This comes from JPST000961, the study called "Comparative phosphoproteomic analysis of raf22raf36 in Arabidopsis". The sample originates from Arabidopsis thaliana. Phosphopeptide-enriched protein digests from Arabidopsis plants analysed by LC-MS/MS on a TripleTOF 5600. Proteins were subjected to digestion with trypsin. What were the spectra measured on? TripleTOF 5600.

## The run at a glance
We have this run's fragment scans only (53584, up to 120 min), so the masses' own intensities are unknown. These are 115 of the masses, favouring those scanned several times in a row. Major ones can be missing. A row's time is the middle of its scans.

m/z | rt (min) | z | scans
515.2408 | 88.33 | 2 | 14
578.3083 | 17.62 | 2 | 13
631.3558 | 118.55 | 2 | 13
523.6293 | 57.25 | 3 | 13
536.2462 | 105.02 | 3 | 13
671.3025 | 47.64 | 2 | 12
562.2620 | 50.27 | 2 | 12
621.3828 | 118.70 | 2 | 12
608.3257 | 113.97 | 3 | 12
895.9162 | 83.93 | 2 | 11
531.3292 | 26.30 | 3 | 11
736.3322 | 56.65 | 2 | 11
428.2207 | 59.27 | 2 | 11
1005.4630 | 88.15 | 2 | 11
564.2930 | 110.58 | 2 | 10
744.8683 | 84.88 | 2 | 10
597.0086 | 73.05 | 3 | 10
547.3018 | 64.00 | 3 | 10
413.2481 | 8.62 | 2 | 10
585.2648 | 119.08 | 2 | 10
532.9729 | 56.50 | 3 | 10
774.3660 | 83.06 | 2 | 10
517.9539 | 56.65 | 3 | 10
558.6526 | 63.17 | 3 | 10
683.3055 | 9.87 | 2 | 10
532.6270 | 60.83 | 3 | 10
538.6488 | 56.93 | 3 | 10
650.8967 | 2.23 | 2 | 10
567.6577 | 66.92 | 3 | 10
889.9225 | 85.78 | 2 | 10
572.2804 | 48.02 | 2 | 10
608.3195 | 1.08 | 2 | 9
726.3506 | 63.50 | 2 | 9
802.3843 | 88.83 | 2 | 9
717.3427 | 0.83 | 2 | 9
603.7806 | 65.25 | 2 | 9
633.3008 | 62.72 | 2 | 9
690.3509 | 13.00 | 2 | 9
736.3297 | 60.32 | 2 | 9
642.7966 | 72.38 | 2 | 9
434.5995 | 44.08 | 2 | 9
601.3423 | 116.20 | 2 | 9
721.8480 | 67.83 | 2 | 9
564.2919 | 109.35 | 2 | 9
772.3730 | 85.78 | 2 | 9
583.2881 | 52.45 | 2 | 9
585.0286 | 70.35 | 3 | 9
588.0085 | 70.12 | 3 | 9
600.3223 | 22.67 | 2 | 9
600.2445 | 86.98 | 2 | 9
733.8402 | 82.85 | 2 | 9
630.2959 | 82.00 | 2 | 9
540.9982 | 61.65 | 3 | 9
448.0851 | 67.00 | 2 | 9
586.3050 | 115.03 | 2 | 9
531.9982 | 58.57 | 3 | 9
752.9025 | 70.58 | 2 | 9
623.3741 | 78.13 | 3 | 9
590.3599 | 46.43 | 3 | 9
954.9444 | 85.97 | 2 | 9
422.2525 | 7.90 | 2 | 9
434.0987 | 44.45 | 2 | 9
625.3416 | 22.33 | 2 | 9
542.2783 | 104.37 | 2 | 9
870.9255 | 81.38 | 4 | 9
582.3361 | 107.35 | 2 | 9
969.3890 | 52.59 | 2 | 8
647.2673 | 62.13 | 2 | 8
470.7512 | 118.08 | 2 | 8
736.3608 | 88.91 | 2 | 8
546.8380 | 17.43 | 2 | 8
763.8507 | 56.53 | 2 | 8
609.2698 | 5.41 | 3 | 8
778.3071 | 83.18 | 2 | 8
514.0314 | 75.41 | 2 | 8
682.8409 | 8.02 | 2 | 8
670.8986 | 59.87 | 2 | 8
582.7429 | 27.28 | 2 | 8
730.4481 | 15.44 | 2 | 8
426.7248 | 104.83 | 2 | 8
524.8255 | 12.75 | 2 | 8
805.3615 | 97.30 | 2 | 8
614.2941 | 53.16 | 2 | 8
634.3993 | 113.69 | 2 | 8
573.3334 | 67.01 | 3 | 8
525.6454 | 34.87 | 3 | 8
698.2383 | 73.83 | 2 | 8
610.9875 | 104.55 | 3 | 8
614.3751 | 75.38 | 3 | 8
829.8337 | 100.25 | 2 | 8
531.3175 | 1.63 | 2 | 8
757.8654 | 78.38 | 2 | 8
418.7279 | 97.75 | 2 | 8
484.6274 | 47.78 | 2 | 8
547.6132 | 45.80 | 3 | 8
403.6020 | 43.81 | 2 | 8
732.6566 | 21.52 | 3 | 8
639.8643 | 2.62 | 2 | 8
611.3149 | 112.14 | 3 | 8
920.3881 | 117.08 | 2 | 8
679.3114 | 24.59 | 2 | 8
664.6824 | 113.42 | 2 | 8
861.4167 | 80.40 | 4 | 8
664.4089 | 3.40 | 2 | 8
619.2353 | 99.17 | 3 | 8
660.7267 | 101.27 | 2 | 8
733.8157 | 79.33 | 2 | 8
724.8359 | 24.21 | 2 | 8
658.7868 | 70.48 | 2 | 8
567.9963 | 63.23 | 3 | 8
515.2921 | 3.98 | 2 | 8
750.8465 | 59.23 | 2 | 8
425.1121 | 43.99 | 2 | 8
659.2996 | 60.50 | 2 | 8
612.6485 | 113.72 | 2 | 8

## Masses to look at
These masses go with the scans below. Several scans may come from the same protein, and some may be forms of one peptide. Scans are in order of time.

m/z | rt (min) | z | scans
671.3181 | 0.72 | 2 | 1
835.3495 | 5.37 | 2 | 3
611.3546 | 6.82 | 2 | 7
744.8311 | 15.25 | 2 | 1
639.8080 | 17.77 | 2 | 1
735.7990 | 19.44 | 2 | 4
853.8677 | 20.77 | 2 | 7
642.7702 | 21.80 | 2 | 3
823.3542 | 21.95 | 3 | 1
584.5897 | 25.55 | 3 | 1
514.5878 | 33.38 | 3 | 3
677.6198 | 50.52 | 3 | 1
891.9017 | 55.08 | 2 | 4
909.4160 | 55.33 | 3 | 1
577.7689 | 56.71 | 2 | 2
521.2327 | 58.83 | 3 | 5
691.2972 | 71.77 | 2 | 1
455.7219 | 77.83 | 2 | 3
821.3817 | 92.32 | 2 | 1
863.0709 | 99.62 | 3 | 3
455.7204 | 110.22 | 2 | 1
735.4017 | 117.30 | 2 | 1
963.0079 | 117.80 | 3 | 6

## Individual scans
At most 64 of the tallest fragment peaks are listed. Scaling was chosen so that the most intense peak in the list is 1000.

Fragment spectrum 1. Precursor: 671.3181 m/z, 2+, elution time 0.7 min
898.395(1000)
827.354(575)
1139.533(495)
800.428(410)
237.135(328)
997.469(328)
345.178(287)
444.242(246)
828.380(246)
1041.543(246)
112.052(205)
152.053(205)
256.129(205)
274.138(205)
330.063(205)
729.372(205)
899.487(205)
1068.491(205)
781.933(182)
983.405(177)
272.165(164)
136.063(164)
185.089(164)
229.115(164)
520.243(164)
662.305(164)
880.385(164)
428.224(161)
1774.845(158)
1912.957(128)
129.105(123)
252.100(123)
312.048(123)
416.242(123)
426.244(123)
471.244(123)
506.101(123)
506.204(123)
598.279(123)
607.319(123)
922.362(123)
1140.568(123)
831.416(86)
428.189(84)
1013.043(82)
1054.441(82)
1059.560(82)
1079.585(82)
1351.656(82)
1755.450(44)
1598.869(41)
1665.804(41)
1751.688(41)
Peptide matches:
#1 TTAAVASTLDS(+79.97)PK - highly likely, 95%
Source protein: Mitogen-activated protein kinase 15 (MPK15, Q9C9U4)
Matched peaks: 129.105 = y1-H2O, 185.089 = b2-H2O, 229.115 = internal LD, 256.129 = b3-H2O, 274.138 = b3, 345.178 = b4, 426.244 = b5-H2O, 428.224 = y4-H3PO4, 444.242 = b5, 662.305 = prec-H2O++, 729.372 = y7-H3PO4, 800.428 = y8-H3PO4, 827.354 = y7, 880.385 = y8-H2O, 898.395 = y8, 899.487 = y9-H3PO4, 997.469 = y9, 1041.543 = y11-H3PO4, 1068.491 = y10, 1139.533 = y11

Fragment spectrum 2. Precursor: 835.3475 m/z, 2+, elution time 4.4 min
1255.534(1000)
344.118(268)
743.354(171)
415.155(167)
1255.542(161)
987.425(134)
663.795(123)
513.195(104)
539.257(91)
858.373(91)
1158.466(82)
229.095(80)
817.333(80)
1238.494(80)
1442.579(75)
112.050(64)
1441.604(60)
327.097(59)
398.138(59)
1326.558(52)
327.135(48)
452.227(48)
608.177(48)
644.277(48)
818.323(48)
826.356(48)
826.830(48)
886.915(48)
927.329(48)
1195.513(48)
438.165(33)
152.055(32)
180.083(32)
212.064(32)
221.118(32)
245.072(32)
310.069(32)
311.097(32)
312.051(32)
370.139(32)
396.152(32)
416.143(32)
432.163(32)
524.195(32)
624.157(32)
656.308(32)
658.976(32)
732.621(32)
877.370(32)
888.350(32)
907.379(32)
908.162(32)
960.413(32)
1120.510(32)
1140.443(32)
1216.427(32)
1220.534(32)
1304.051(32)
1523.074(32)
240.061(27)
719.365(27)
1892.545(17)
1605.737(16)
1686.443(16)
Peptide matches:
#1 NNDAPGNENGFSGGYR at M+1 - highly likely, 85%
Source protein: RGG repeats nuclear RNA binding protein C (RGGC, Q9LVT8)
Matched peaks: 212.064 = b2-NH3, 229.095 = b2, 327.097 = b3-NH3, 344.118 = b3, 398.138 = b4-NH3, 415.155 = b4, 452.227 = y4, 539.257 = y5, 743.354 = y7, 826.356 = prec-NH3++, 1140.443 = y11-NH3

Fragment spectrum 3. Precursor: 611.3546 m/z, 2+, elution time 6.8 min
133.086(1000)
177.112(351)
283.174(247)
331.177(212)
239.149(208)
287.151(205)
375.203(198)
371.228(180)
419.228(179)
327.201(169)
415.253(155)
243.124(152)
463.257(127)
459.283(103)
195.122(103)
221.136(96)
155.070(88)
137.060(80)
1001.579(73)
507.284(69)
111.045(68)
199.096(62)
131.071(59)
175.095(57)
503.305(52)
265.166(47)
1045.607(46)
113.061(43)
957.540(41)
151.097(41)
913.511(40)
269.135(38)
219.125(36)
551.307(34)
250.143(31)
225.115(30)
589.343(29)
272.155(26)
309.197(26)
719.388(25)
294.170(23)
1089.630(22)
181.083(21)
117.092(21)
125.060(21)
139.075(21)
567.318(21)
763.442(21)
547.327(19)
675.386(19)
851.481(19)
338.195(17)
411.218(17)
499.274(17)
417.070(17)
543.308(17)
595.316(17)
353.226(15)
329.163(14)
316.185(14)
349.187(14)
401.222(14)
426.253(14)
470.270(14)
Peptide matches: no reliable match

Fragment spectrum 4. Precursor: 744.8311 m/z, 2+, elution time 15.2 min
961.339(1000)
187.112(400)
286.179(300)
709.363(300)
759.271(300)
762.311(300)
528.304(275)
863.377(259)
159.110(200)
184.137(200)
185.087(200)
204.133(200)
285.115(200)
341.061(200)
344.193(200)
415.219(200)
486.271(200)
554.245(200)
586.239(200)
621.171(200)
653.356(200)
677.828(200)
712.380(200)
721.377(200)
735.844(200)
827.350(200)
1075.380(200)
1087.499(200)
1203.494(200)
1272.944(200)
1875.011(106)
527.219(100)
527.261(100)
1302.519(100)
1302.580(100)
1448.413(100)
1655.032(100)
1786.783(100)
Peptide matches:
#1 SVVELTTGSS(+79.97)EDGK - about even, 45%
#2 SVVELTTGS(+79.97)SEDGK - less likely, 35%
#3 SVVELTT(+79.97)GSSEDGK - less likely, 10%
Source protein: Oligouridylate-binding protein 1C (UBP1C, Q9LJH8)
Matched peaks, assuming the first: 159.110 = a2, 187.112 = b2, 204.133 = y2, 286.179 = b3, 415.219 = b4, 528.304 = b5, 712.380 = b7-H2O, 735.844 = prec-H2O++, 759.271 = y7, 762.311 = y8-H3PO4, 863.377 = y9-H3PO4, 961.339 = y9, 1203.494 = y11, 1302.519 = y12

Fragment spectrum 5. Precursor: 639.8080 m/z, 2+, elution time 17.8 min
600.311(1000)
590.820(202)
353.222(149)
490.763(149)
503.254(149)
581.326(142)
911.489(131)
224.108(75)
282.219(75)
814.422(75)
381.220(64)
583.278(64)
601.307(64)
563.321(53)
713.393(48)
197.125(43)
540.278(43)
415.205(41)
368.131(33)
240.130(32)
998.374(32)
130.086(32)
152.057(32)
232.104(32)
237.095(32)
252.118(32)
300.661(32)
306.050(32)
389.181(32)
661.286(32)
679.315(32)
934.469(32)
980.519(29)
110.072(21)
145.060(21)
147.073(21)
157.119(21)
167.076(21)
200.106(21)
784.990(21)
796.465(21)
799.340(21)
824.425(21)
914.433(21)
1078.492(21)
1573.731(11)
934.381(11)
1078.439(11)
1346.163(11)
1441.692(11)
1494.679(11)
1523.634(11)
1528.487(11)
Peptide matches:
#1 SLS(+79.97)PTLPPSGSR - almost certain, 99%
Source protein: Probable serine/threonine protein kinase IREH1 (IREH1, F4J6F6)
Matched peaks: 145.060 = internal SG, 300.661 = y6++, 368.131 = b3, 389.181 = y4-NH3, 490.763 = y10-H3PO4++, 503.254 = y5, 581.326 = b6-H3PO4, 583.278 = y6-NH3, 590.820 = prec-H3PO4++, 600.311 = y6, 601.307 = y6 iso1, 661.286 = b6-H2O, 679.315 = b6, 713.393 = y7, 814.422 = y8, 911.489 = y9, 980.519 = y10-H3PO4, 1078.492 = y10

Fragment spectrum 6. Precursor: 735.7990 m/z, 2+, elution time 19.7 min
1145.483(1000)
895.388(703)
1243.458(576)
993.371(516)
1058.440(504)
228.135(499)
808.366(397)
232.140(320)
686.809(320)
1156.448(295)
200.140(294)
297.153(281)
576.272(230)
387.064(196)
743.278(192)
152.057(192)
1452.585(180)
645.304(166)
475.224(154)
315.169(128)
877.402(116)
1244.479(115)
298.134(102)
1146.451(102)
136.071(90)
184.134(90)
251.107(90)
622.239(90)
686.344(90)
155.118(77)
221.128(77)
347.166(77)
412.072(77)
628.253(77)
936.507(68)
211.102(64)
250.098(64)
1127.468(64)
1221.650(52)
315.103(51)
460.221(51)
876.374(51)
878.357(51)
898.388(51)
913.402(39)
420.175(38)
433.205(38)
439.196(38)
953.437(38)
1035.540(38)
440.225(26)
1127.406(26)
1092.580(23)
Peptide matches:
#1 NLSYSYS(+79.97)TGADGR - almost certain, 99%
Source protein: ABC transporter B family member 19 (ABCB19, Q9LJX0)
Matched peaks: 200.140 = a2, 211.102 = b2-NH3, 228.135 = b2, 232.140 = y2, 251.107 = internal SY, 297.153 = b3-H2O, 298.134 = b3-NH3, 315.169 = b3, 347.166 = y3, 460.221 = b4-H2O, 475.224 = y5, 576.272 = y6, 622.239 = y11++, 645.304 = y7-H3PO4, 686.809 = prec-H3PO4++, 743.278 = y7, 808.366 = y8-H3PO4, 895.388 = y9-H3PO4, 898.388 = b8-H3PO4, 993.371 = y9, 1058.440 = y10-H3PO4, 1145.483 = y11-H3PO4, 1156.448 = y10, 1243.458 = y11, 1244.479 = y11 iso1

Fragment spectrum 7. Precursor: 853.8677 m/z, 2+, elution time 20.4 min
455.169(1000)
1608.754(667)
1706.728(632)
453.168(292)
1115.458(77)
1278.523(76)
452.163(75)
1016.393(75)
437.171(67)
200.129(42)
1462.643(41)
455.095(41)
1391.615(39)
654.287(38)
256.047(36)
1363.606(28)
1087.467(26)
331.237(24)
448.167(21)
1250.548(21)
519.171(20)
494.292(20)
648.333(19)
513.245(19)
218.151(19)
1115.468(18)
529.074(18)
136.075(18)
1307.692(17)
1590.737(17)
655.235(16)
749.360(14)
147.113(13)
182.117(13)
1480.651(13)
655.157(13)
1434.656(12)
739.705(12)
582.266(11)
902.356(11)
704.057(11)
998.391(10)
Peptide matches:
#1 (+42.01)-S(+79.97)SDSSREENVYLAK - more likely than not, 80%
#2 (+42.01)-SS(+79.97)DSSREENVYLAK - less likely, 10%
Source protein: 14-3-3-like protein GF14 upsilon (GRF5, P42645)
Matched peaks, assuming the first: 136.075 = imm Y, 147.113 = y1, 218.151 = y2, 331.237 = y3, 494.292 = y4, 648.333 = y11++, 749.360 = y13++, 902.356 = b8-H3PO4, 1016.393 = b9-H3PO4, 1115.458 = b10-H3PO4, 1278.523 = b11-H3PO4, 1391.615 = b12-H3PO4, 1462.643 = b13-H3PO4, 1706.728 = prec

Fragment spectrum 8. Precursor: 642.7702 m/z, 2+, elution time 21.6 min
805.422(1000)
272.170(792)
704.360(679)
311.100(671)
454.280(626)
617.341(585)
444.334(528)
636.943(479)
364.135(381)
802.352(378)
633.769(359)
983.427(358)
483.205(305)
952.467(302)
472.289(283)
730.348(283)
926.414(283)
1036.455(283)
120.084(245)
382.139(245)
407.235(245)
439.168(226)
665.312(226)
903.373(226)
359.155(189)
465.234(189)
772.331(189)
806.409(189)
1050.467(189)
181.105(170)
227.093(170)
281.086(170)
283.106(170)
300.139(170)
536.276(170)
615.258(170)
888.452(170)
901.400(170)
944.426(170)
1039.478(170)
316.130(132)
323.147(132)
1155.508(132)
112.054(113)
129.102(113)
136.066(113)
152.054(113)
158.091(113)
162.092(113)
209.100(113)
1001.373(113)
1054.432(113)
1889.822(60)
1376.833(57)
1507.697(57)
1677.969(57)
Peptide matches:
#1 FSM(+15.99)TSYIS(+79.97)PR - almost certain, 99%
Source protein: hypothetical protein (At1g16520, A0A178W1A5)
Matched peaks: 120.084 = a1, 158.091 = y1-NH3, 272.170 = y2, 281.086 = internal IS(+79.97), 364.135 = b3-H2O, 382.139 = b3, 439.168 = y3, 454.280 = y4-H3PO4, 465.234 = internal TSYI, 483.205 = b4, 617.341 = y5-H3PO4, 633.769 = prec-H2O++, 704.360 = y6-H3PO4, 802.352 = y6, 805.422 = y7-H3PO4, 903.373 = y7, 952.467 = y8-H3PO4, 1039.478 = y9-H3PO4, 1050.467 = y8

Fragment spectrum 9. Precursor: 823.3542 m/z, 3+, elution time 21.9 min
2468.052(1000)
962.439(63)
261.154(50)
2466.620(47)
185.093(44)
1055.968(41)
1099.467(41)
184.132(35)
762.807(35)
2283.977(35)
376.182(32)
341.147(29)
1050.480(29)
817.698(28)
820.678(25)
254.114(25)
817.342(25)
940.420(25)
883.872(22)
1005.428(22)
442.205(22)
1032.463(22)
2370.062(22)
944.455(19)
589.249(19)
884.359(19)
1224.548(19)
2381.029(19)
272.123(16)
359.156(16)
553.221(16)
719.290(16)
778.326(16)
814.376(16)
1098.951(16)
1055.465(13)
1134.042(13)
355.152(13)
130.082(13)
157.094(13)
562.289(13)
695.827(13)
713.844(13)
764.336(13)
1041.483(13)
Peptide matches:
#1 SPSSTELLESGNHS(+79.97)PTSDSVDGGK - highly likely, 90%
#2 SPSSTELLES(+79.97)GNHSPTSDSVDGGK - less likely, 5%
Source protein: apyrase (AT9943_LOCUS19465, A0A7G2FAL3)
Matched peaks, assuming the first: 130.082 = y1-NH3, 157.094 = a2, 185.093 = b2, 254.114 = b3-H2O, 261.154 = y3, 272.123 = b3, 341.147 = b4-H2O, 359.156 = b4, 376.182 = y4, 442.205 = b5-H2O, 562.289 = y6, 589.249 = b6, 719.290 = y14++, 762.807 = y15++, 764.336 = y8, 778.326 = y16-H3PO4++, 817.342 = prec-H2O+++, 817.698 = prec-NH3+++, 883.872 = y17++, 884.359 = y17++ iso1, 940.420 = y18++, 944.455 = b9, 962.439 = y10, 1055.465 = y20++, 1098.951 = y21++, 2283.977 = y22, 2381.029 = y23, 2468.052 = prec

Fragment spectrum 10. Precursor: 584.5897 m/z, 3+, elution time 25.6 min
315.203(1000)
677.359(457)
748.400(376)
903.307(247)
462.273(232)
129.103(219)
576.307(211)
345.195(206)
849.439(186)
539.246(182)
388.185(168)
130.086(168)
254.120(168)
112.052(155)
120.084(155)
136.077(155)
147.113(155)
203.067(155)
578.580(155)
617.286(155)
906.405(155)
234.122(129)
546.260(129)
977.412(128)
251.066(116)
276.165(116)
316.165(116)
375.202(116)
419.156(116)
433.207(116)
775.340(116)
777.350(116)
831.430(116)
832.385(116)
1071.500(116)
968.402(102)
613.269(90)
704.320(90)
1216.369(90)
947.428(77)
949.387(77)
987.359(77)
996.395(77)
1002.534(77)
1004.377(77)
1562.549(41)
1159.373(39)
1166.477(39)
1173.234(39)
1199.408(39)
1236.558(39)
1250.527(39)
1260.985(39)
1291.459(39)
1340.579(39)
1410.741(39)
Peptide matches:
#1 SDS(+79.97)FKEETATNFPAK - highly likely, 95%
Source protein: Uncharacterized protein (AXX17_At4g16310, A0A178UZF5)
Matched peaks: 120.084 = imm F, 129.103 = y1-H2O, 130.086 = y1-NH3, 147.113 = y1, 203.067 = b2, 315.203 = y3, 316.165 = internal FPA, 388.185 = internal TATN, 419.156 = b4-H3PO4, 462.273 = y4, 576.307 = y5, 578.580 = prec-H2O+++, 677.359 = y6, 748.400 = y7, 775.340 = y13++, 831.430 = y8-H2O, 849.439 = y8, 903.307 = b7, 906.405 = b8-H3PO4, 977.412 = b9-H3PO4, 987.359 = b8-NH3, 1004.377 = b8

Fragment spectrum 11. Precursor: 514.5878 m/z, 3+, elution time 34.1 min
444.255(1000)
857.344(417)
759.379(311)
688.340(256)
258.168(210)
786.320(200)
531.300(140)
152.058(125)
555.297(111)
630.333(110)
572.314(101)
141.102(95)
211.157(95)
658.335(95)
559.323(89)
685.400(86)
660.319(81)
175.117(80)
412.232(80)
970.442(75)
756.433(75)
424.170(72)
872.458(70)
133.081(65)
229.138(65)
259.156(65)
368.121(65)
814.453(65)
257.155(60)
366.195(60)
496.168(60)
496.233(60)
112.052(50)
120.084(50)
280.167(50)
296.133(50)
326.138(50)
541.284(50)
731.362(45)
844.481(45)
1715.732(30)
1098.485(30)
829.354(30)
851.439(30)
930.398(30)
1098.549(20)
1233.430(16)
Peptide matches:
#1 RVS(+79.97)SFEALQPATR - highly likely, 90%
Source protein: Uncharacterized protein (AN1_LOCUS6532, A0A654EU67)
Matched peaks: 120.084 = imm F, 175.117 = y1, 412.232 = b4-H3PO4, 444.255 = y4, 555.297 = y5-NH3, 572.314 = y5, 685.400 = y6, 688.340 = b6-H3PO4, 756.433 = y7, 759.379 = b7-H3PO4, 786.320 = b6, 829.354 = a7, 857.344 = b7, 872.458 = b8-H3PO4, 970.442 = b8, 1098.485 = b9

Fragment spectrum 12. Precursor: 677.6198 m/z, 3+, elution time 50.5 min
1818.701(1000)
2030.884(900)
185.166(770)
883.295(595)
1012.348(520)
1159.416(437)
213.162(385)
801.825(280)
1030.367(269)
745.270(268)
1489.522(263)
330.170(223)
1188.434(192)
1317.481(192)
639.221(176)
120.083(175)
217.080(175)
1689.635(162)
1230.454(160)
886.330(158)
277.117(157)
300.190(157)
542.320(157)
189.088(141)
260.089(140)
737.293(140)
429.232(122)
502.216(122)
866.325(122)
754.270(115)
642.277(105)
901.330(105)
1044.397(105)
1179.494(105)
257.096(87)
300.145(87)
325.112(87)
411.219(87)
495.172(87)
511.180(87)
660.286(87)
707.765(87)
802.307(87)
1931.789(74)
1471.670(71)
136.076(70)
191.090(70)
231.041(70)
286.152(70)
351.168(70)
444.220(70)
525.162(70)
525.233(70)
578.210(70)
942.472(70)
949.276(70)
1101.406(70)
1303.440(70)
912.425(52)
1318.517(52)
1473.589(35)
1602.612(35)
Peptide matches:
#1 VISELGDSAFEDQC(+305.07)GR - highly likely, 85%
Source protein: Beta carbonic anhydrase 1, chloroplastic (BCA1, P27140)
Matched peaks: 120.083 = imm F, 185.166 = a2, 189.088 = internal SE-CO, 213.162 = b2, 217.080 = internal SE, 260.089 = internal GDS, 277.117 = internal FE, 300.190 = b3, 330.170 = internal ISE, 411.219 = b4-H2O, 429.232 = b4, 542.320 = b5, 707.765 = y10-H2O++, 745.270 = y11++, 801.825 = y12++, 866.325 = y13++, 883.295 = y5, 901.330 = y14-NH3++, 1012.348 = y6, 1159.416 = y7, 1230.454 = y8, 1317.481 = y9, 1489.522 = y11, 1602.612 = y12, 1818.701 = y14, 1931.789 = y15

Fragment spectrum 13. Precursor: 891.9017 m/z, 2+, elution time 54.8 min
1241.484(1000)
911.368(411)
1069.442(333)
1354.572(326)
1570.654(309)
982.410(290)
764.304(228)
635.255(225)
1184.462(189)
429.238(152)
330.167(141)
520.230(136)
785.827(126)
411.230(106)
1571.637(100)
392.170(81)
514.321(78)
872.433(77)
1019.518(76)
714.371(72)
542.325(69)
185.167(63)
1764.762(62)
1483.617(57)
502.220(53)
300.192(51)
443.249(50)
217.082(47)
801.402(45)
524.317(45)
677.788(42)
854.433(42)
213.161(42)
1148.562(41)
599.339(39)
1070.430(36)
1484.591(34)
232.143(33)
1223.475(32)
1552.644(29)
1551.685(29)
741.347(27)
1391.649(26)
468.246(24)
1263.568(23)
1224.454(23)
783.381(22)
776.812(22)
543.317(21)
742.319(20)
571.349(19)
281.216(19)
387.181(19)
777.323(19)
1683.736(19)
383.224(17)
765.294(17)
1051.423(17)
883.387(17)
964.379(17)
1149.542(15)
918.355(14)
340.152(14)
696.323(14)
Relative to scan 12, this peptide measures about 248.05 Da lighter. The peaks in common include scan 12's b2, b3, b4 and b5. Shifted by that mass: scan 12's y5 to 635.255, y6 to 764.304, y7 to 911.368, y8 to 982.410, y9 to 1069.442.
Peptide matches:
#1 VISELGDSAFEDQC(+57.02)GR - almost certain, 99%
Source protein: Beta carbonic anhydrase 1, chloroplastic (BCA1, P27140)
Matched peaks: 185.167 = a2, 213.161 = b2, 217.082 = internal SE, 232.143 = y2, 300.192 = b3, 330.167 = internal ISE, 392.170 = y3, 411.230 = b4-H2O, 429.238 = b4, 443.249 = internal ISEL, 502.220 = y4-H2O, 514.321 = a5, 520.230 = y4, 524.317 = b5-H2O, 542.325 = b5, 571.349 = a6, 599.339 = b6, 635.255 = y5, 677.788 = y12++, 714.371 = b7, 742.319 = y13++, 764.304 = y6, 776.812 = y14-H2O++, 777.323 = y14-NH3++, 783.381 = b8-H2O, 785.827 = y14++, 801.402 = b8, 854.433 = b9-H2O, 872.433 = b9, 883.387 = prec-NH3++, 911.368 = y7, 964.379 = y8-H2O, 982.410 = y8, 1019.518 = b10, 1051.423 = y9-H2O, 1069.442 = y9, 1070.430 = y9 iso1, 1148.562 = b11, 1184.462 = y10, 1223.475 = y11-H2O, 1224.454 = y11-NH3, 1241.484 = y11, 1263.568 = b12, 1354.572 = y12, 1391.649 = b13, 1483.617 = y13, 1551.685 = b14, 1552.644 = y14-H2O, 1570.654 = y14, 1571.637 = y14 iso1, 1683.736 = y15

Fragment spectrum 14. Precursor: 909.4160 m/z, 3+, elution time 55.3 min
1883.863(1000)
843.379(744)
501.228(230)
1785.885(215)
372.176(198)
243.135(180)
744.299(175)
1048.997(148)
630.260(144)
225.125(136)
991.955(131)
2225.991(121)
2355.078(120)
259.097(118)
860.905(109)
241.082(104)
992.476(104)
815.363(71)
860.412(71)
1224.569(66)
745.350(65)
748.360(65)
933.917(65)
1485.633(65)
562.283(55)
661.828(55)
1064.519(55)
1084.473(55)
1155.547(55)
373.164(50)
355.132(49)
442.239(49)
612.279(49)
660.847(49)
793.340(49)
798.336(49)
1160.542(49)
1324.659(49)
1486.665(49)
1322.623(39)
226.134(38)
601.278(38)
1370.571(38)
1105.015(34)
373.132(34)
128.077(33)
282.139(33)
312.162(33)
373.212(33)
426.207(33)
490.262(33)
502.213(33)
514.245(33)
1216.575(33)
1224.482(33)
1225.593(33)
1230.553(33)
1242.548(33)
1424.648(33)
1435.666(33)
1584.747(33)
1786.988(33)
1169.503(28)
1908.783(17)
Peptide matches:
#1 (+42.01)-SIEEENVPTTVDSGAADTTVKS(+79.97)PEK - highly likely, 90%
Source protein: Histone H1.2 (At2g30620, P26569)
Matched peaks: 225.125 = b2-H2O, 241.082 = internal EE-H2O, 243.135 = b2, 259.097 = internal EE, 372.176 = b3, 373.132 = internal EEN, 373.212 = y3, 426.207 = y7-NH3++, 442.239 = y4-H3PO4, 501.228 = b4, 514.245 = internal PTTVD, 601.278 = internal PTTVDS, 630.260 = b5, 744.299 = b6, 843.379 = b7, 933.917 = y18-NH3++, 991.955 = y19++, 1048.997 = y20++, 1064.519 = y21-H3PO4++, 1084.473 = y9, 1105.015 = y21-NH3++, 1155.547 = y10, 1169.503 = y22-NH3++, 1224.569 = b11-NH3, 1242.548 = y23++, 1370.571 = y13, 1485.633 = y14, 1584.747 = y15, 1785.885 = y18-H3PO4, 1883.863 = y18, 2225.991 = y21, 2355.078 = y22

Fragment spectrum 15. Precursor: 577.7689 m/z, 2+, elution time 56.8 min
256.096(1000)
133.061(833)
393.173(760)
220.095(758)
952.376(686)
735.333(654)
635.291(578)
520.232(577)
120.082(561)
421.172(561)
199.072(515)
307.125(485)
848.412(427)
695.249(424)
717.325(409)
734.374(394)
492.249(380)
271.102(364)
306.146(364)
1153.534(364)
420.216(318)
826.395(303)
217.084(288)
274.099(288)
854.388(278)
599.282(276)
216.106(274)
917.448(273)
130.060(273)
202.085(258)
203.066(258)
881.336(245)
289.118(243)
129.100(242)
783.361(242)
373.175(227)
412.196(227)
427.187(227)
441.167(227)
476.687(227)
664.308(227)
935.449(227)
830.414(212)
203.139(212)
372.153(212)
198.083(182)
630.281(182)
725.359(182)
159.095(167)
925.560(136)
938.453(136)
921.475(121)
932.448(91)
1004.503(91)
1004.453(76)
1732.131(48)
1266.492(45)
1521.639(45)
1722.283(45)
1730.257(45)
Peptide matches:
#1 DTGFVGSALSSN - almost certain, 99%
Source protein: Selenium-binding protein 1 (SBP1, O23264)
Matched peaks: 120.082 = imm F, 133.061 = y1, 199.072 = b2-H2O, 202.085 = y2-H2O, 203.066 = y2-NH3, 217.084 = b2, 220.095 = y2, 256.096 = b3-H2O, 274.099 = b3, 289.118 = y3-H2O, 306.146 = internal TGF, 307.125 = y3, 393.173 = a4, 420.216 = y4, 421.172 = b4, 492.249 = a5, 520.232 = b5, 635.291 = y7, 664.308 = b7, 717.325 = b8-H2O, 734.374 = y8, 735.333 = b8, 830.414 = b9-H2O, 848.412 = b9, 917.448 = b10-H2O, 935.449 = b10, 938.453 = y10, 1004.453 = b11-H2O

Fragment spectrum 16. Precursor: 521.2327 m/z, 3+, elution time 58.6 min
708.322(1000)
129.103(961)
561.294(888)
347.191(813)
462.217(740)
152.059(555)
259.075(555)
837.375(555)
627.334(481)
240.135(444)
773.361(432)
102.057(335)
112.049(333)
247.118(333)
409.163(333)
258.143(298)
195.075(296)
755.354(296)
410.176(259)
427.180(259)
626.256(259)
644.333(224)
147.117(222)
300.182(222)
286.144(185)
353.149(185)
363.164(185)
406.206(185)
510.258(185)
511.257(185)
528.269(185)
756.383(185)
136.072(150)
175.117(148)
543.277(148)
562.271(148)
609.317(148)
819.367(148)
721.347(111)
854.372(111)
Peptide matches:
#1 KKS(+79.97)SDVEM(+15.99)VDAEK - about even, 60%
#2 KKSS(+79.97)DVEM(+15.99)VDAEK - about even, 40%
Source protein: Nucleolin 1 (NUCL1, Q9FVQ1)
Matched peaks, assuming the first: 102.057 = imm E, 129.103 = b2++, 147.117 = y1, 247.118 = b4-H2O++, 258.143 = y2-H2O, 286.144 = internal VDA, 347.191 = y3, 363.164 = b6++, 410.176 = y7-H2O++, 462.217 = y4, 528.269 = b5-H3PO4, 543.277 = y5-H2O, 561.294 = y5, 626.256 = b5, 627.334 = b6-H3PO4, 644.333 = y6-CH4SO, 708.322 = y6, 756.383 = b7-H3PO4, 773.361 = y7-CH4SO, 819.367 = y7-H2O, 837.375 = y7, 854.372 = b7

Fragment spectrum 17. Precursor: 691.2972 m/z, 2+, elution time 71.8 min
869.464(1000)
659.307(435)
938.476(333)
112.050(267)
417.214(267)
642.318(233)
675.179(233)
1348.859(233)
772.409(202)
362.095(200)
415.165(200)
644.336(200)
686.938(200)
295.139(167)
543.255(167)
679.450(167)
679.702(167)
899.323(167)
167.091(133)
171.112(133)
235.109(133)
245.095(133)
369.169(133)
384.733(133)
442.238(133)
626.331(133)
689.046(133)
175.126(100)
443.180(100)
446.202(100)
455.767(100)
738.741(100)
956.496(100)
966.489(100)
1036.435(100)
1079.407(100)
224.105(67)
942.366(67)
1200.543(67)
Peptide matches:
#1 TPM(+15.99)S(+79.97)PQQVNQR - highly likely, 90%
#2 T(+79.97)PM(+15.99)SPQQVNQR - less likely, 10%
Source protein: Protein PHYTOCHROME-DEPENDENT LATE-FLOWERING (PHL, F4IDB2)
Matched peaks, assuming the first: 171.112 = a2, 245.095 = internal PM(+15.99), 415.165 = b4-H3PO4, 417.214 = y3, 543.255 = y9-H3PO4++, 642.318 = prec-H3PO4++, 644.336 = y5, 772.409 = y6, 869.464 = y7, 938.476 = y8-H3PO4, 1036.435 = y8, 1079.407 = b9

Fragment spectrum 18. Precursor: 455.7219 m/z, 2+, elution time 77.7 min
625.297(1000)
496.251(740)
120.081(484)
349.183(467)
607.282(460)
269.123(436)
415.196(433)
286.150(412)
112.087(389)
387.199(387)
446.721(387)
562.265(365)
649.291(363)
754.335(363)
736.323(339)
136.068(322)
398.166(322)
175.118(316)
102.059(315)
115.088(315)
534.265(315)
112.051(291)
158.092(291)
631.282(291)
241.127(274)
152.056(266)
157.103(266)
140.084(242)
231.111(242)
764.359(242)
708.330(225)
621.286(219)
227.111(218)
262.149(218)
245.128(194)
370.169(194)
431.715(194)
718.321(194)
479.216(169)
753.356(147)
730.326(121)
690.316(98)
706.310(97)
Peptide matches:
#1 REESFSR - highly likely, 85%
Source protein: 29 kDa ribonucleoprotein, chloroplastic (CP29A, Q43349)
Matched peaks: 112.087 = imm R-NH3, 120.081 = imm F, 158.092 = y1-NH3, 175.118 = y1, 262.149 = y2, 269.123 = b2-NH3, 286.150 = b2, 387.199 = a3, 398.166 = b3-NH3, 415.196 = b3, 446.721 = prec-H2O++, 496.251 = y4, 607.282 = y5-H2O, 625.297 = y5, 631.282 = b5-H2O, 649.291 = b5, 708.330 = a6, 736.323 = b6, 754.335 = y6

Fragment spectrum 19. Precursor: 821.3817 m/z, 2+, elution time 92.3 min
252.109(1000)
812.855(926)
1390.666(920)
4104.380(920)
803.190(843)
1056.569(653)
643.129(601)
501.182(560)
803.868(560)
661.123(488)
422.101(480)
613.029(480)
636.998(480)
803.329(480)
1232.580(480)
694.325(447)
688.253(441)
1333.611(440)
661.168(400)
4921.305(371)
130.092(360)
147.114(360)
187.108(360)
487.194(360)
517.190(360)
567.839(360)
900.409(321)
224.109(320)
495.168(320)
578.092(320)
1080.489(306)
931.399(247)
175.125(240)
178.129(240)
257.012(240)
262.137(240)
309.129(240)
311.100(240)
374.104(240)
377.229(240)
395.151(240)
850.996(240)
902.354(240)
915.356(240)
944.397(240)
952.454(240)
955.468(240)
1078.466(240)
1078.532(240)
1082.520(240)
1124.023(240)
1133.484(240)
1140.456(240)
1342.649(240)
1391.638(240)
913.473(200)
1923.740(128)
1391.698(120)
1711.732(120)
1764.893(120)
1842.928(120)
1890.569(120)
Peptide matches:
#1 NHGTYDFIFVDADK - almost certain, 99%
Source protein: Caffeoyl-CoA O-methyltransferase 1 (CCOAOMT1, O49499)
Matched peaks: 147.114 = y1, 224.109 = a2, 252.109 = b2, 262.137 = y2, 309.129 = b3, 688.253 = b6, 694.325 = y6, 812.855 = prec-NH3++, 931.399 = b8-NH3, 1078.466 = b9-NH3, 1232.580 = y10, 1333.611 = y11, 1390.666 = y12

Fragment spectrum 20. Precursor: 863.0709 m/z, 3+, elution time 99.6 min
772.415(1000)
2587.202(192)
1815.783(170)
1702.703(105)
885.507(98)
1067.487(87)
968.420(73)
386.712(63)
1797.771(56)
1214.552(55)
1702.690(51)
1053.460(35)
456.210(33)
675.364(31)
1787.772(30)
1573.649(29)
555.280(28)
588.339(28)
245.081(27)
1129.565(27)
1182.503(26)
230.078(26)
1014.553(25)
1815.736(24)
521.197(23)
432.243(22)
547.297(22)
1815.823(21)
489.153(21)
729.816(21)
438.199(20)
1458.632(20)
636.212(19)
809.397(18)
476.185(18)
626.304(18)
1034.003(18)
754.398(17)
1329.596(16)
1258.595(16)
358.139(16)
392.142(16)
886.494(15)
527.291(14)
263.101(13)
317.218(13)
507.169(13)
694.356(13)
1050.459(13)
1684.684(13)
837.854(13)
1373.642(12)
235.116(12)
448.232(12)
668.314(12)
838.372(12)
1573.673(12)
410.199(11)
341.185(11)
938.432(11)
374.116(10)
Peptide matches:
#1 N(+0.98)NAGYPHNVVFDEDEIPSGVDVAK - more likely than not, 70%
#2 NN(+0.98)AGYPHNVVFDEDEIPSGVDVAK - less likely, 30%
Source protein: Plastocyanin major isoform, chloroplastic (DRT112, P42699)
Matched peaks, assuming the first: 230.078 = b2, 235.116 = internal PH, 245.081 = internal DE, 263.101 = internal FD, 317.218 = y3, 341.185 = internal PSGV, 358.139 = b4, 374.116 = internal EDE, 386.712 = y8++, 392.142 = internal FDE, 432.243 = y4, 448.232 = internal PHNV, 456.210 = internal PSGVD, 507.169 = internal FDED, 521.197 = b5, 547.297 = internal PHNVV, 555.280 = internal PSGVDV, 588.339 = y6, 675.364 = y7, 694.356 = internal PHNVVF, 729.816 = b13++, 754.398 = y8-H2O, 772.415 = y8, 885.507 = y9, 968.420 = b9, 1014.553 = y10, 1034.003 = y19++, 1050.459 = b10-NH3, 1067.487 = b10, 1129.565 = y11, 1214.552 = b11, 1258.595 = y12, 1329.596 = b12, 1373.642 = y13, 1458.632 = b13, 1573.649 = b14, 1684.684 = b15-H2O, 1702.703 = b15, 1787.772 = a16, 1797.771 = b16-H2O, 1815.783 = b16, 2587.202 = prec

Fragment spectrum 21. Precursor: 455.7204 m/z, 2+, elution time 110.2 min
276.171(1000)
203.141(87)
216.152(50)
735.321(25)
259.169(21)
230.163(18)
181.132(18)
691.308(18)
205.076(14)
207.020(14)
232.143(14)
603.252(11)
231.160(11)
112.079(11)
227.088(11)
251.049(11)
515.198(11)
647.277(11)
Peptide matches: none found

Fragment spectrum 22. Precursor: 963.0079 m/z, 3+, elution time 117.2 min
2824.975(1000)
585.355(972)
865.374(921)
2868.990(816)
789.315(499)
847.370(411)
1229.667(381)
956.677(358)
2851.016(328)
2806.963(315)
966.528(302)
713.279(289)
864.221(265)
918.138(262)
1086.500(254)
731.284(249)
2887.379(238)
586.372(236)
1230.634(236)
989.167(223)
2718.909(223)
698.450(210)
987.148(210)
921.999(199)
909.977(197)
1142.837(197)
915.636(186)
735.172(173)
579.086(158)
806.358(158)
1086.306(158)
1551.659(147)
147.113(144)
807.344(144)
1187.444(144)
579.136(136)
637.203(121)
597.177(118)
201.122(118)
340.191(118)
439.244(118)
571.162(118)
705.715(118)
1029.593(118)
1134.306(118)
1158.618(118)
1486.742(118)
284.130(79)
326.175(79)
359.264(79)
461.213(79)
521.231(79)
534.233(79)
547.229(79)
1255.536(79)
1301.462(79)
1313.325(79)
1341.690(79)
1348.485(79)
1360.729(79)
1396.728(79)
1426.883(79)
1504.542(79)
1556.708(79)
Peptide matches: no peptide assigned

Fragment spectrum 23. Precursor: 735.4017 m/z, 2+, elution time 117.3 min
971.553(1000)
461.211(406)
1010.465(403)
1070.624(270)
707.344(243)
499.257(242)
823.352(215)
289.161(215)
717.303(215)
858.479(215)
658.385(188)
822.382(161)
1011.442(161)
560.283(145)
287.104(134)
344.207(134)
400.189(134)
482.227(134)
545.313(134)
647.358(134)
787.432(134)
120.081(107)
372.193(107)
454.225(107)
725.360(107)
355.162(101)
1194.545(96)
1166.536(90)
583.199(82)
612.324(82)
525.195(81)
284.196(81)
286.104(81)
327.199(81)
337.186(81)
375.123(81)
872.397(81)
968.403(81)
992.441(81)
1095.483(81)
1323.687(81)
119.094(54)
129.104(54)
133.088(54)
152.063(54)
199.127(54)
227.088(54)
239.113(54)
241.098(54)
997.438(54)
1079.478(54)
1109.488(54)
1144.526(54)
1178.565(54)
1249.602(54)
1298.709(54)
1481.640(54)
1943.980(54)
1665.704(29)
Peptide matches:
#1 N(+0.98)GNLVLAELNGQVK - more likely than not, 65%
#2 NGN(+0.98)LVLAELNGQVK - less likely, 35%
Source protein: EP1-like glycoprotein 1 (At1g78820, Q9ZVA1)
Matched peaks, assuming the first: 129.104 = y1-H2O, 284.196 = internal VLA, 287.104 = b3, 327.199 = internal NLV, 372.193 = a4, 400.189 = b4, 482.227 = b5-NH3, 499.257 = b5, 545.313 = y5, 612.324 = b6, 658.385 = y6, 787.432 = y7, 858.479 = y8, 971.553 = y9, 1070.624 = y10, 1323.687 = b13

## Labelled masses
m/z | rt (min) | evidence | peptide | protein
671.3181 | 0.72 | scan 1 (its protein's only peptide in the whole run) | TTAAVASTLDS(+79.97)PK | MPK15 (rests on one peptide)
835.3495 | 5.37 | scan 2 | NNDAPGNENGFSGGYR at M+1 | RGGC
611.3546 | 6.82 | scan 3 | unlabelled | -
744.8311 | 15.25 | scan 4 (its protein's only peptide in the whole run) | SVVELTTGSS(+79.97)EDGK (site uncertain) | UBP1C (rests on one peptide)
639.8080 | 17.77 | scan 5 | SLS(+79.97)PTLPPSGSR | IREH1
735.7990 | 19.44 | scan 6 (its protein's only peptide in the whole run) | NLSYSYS(+79.97)TGADGR | ABCB19 (rests on one peptide)
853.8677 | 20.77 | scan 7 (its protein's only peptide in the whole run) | (+42.01)-S(+79.97)SDSSREENVYLAK (site uncertain) | GRF5 (rests on one peptide)
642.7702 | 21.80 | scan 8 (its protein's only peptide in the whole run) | FSM(+15.99)TSYIS(+79.97)PR | hypothetical protein (A0A178W1A5) (rests on one peptide)
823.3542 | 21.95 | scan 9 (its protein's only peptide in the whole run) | SPSSTELLESGNHS(+79.97)PTSDSVDGGK (site uncertain) | apyrase (A0A7G2FAL3) (rests on one peptide)
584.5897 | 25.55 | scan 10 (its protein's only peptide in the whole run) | SDS(+79.97)FKEETATNFPAK | Uncharacterized protein (A0A178UZF5) (rests on one peptide)
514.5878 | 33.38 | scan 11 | RVS(+79.97)SFEALQPATR | Uncharacterized protein (A0A654EU67)
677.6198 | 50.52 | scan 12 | VISELGDSAFEDQC(+305.07)GR | BCA1
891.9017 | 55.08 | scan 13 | VISELGDSAFEDQC(+57.02)GR | BCA1
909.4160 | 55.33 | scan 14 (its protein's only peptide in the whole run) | (+42.01)-SIEEENVPTTVDSGAADTTVKS(+79.97)PEK | At2g30620 (rests on one peptide)
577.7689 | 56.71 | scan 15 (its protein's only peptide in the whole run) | DTGFVGSALSSN | SBP1 (rests on one peptide)
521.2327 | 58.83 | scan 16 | KKS(+79.97)SDVEM(+15.99)VDAEK (site uncertain) | NUCL1
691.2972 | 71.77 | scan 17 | TPM(+15.99)S(+79.97)PQQVNQR (site uncertain) | PHL
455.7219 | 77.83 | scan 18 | REESFSR | CP29A
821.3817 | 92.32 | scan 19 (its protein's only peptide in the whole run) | NHGTYDFIFVDADK | CCOAOMT1 (rests on one peptide)
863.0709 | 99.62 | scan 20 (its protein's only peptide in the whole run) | N(+0.98)NAGYPHNVVFDEDEIPSGVDVAK (site uncertain) | DRT112 (rests on one peptide)
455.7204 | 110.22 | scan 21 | unlabelled | -
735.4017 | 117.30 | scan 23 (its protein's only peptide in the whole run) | N(+0.98)GNLVLAELNGQVK (site uncertain) | At1g78820 (rests on one peptide)
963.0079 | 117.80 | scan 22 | unlabelled | -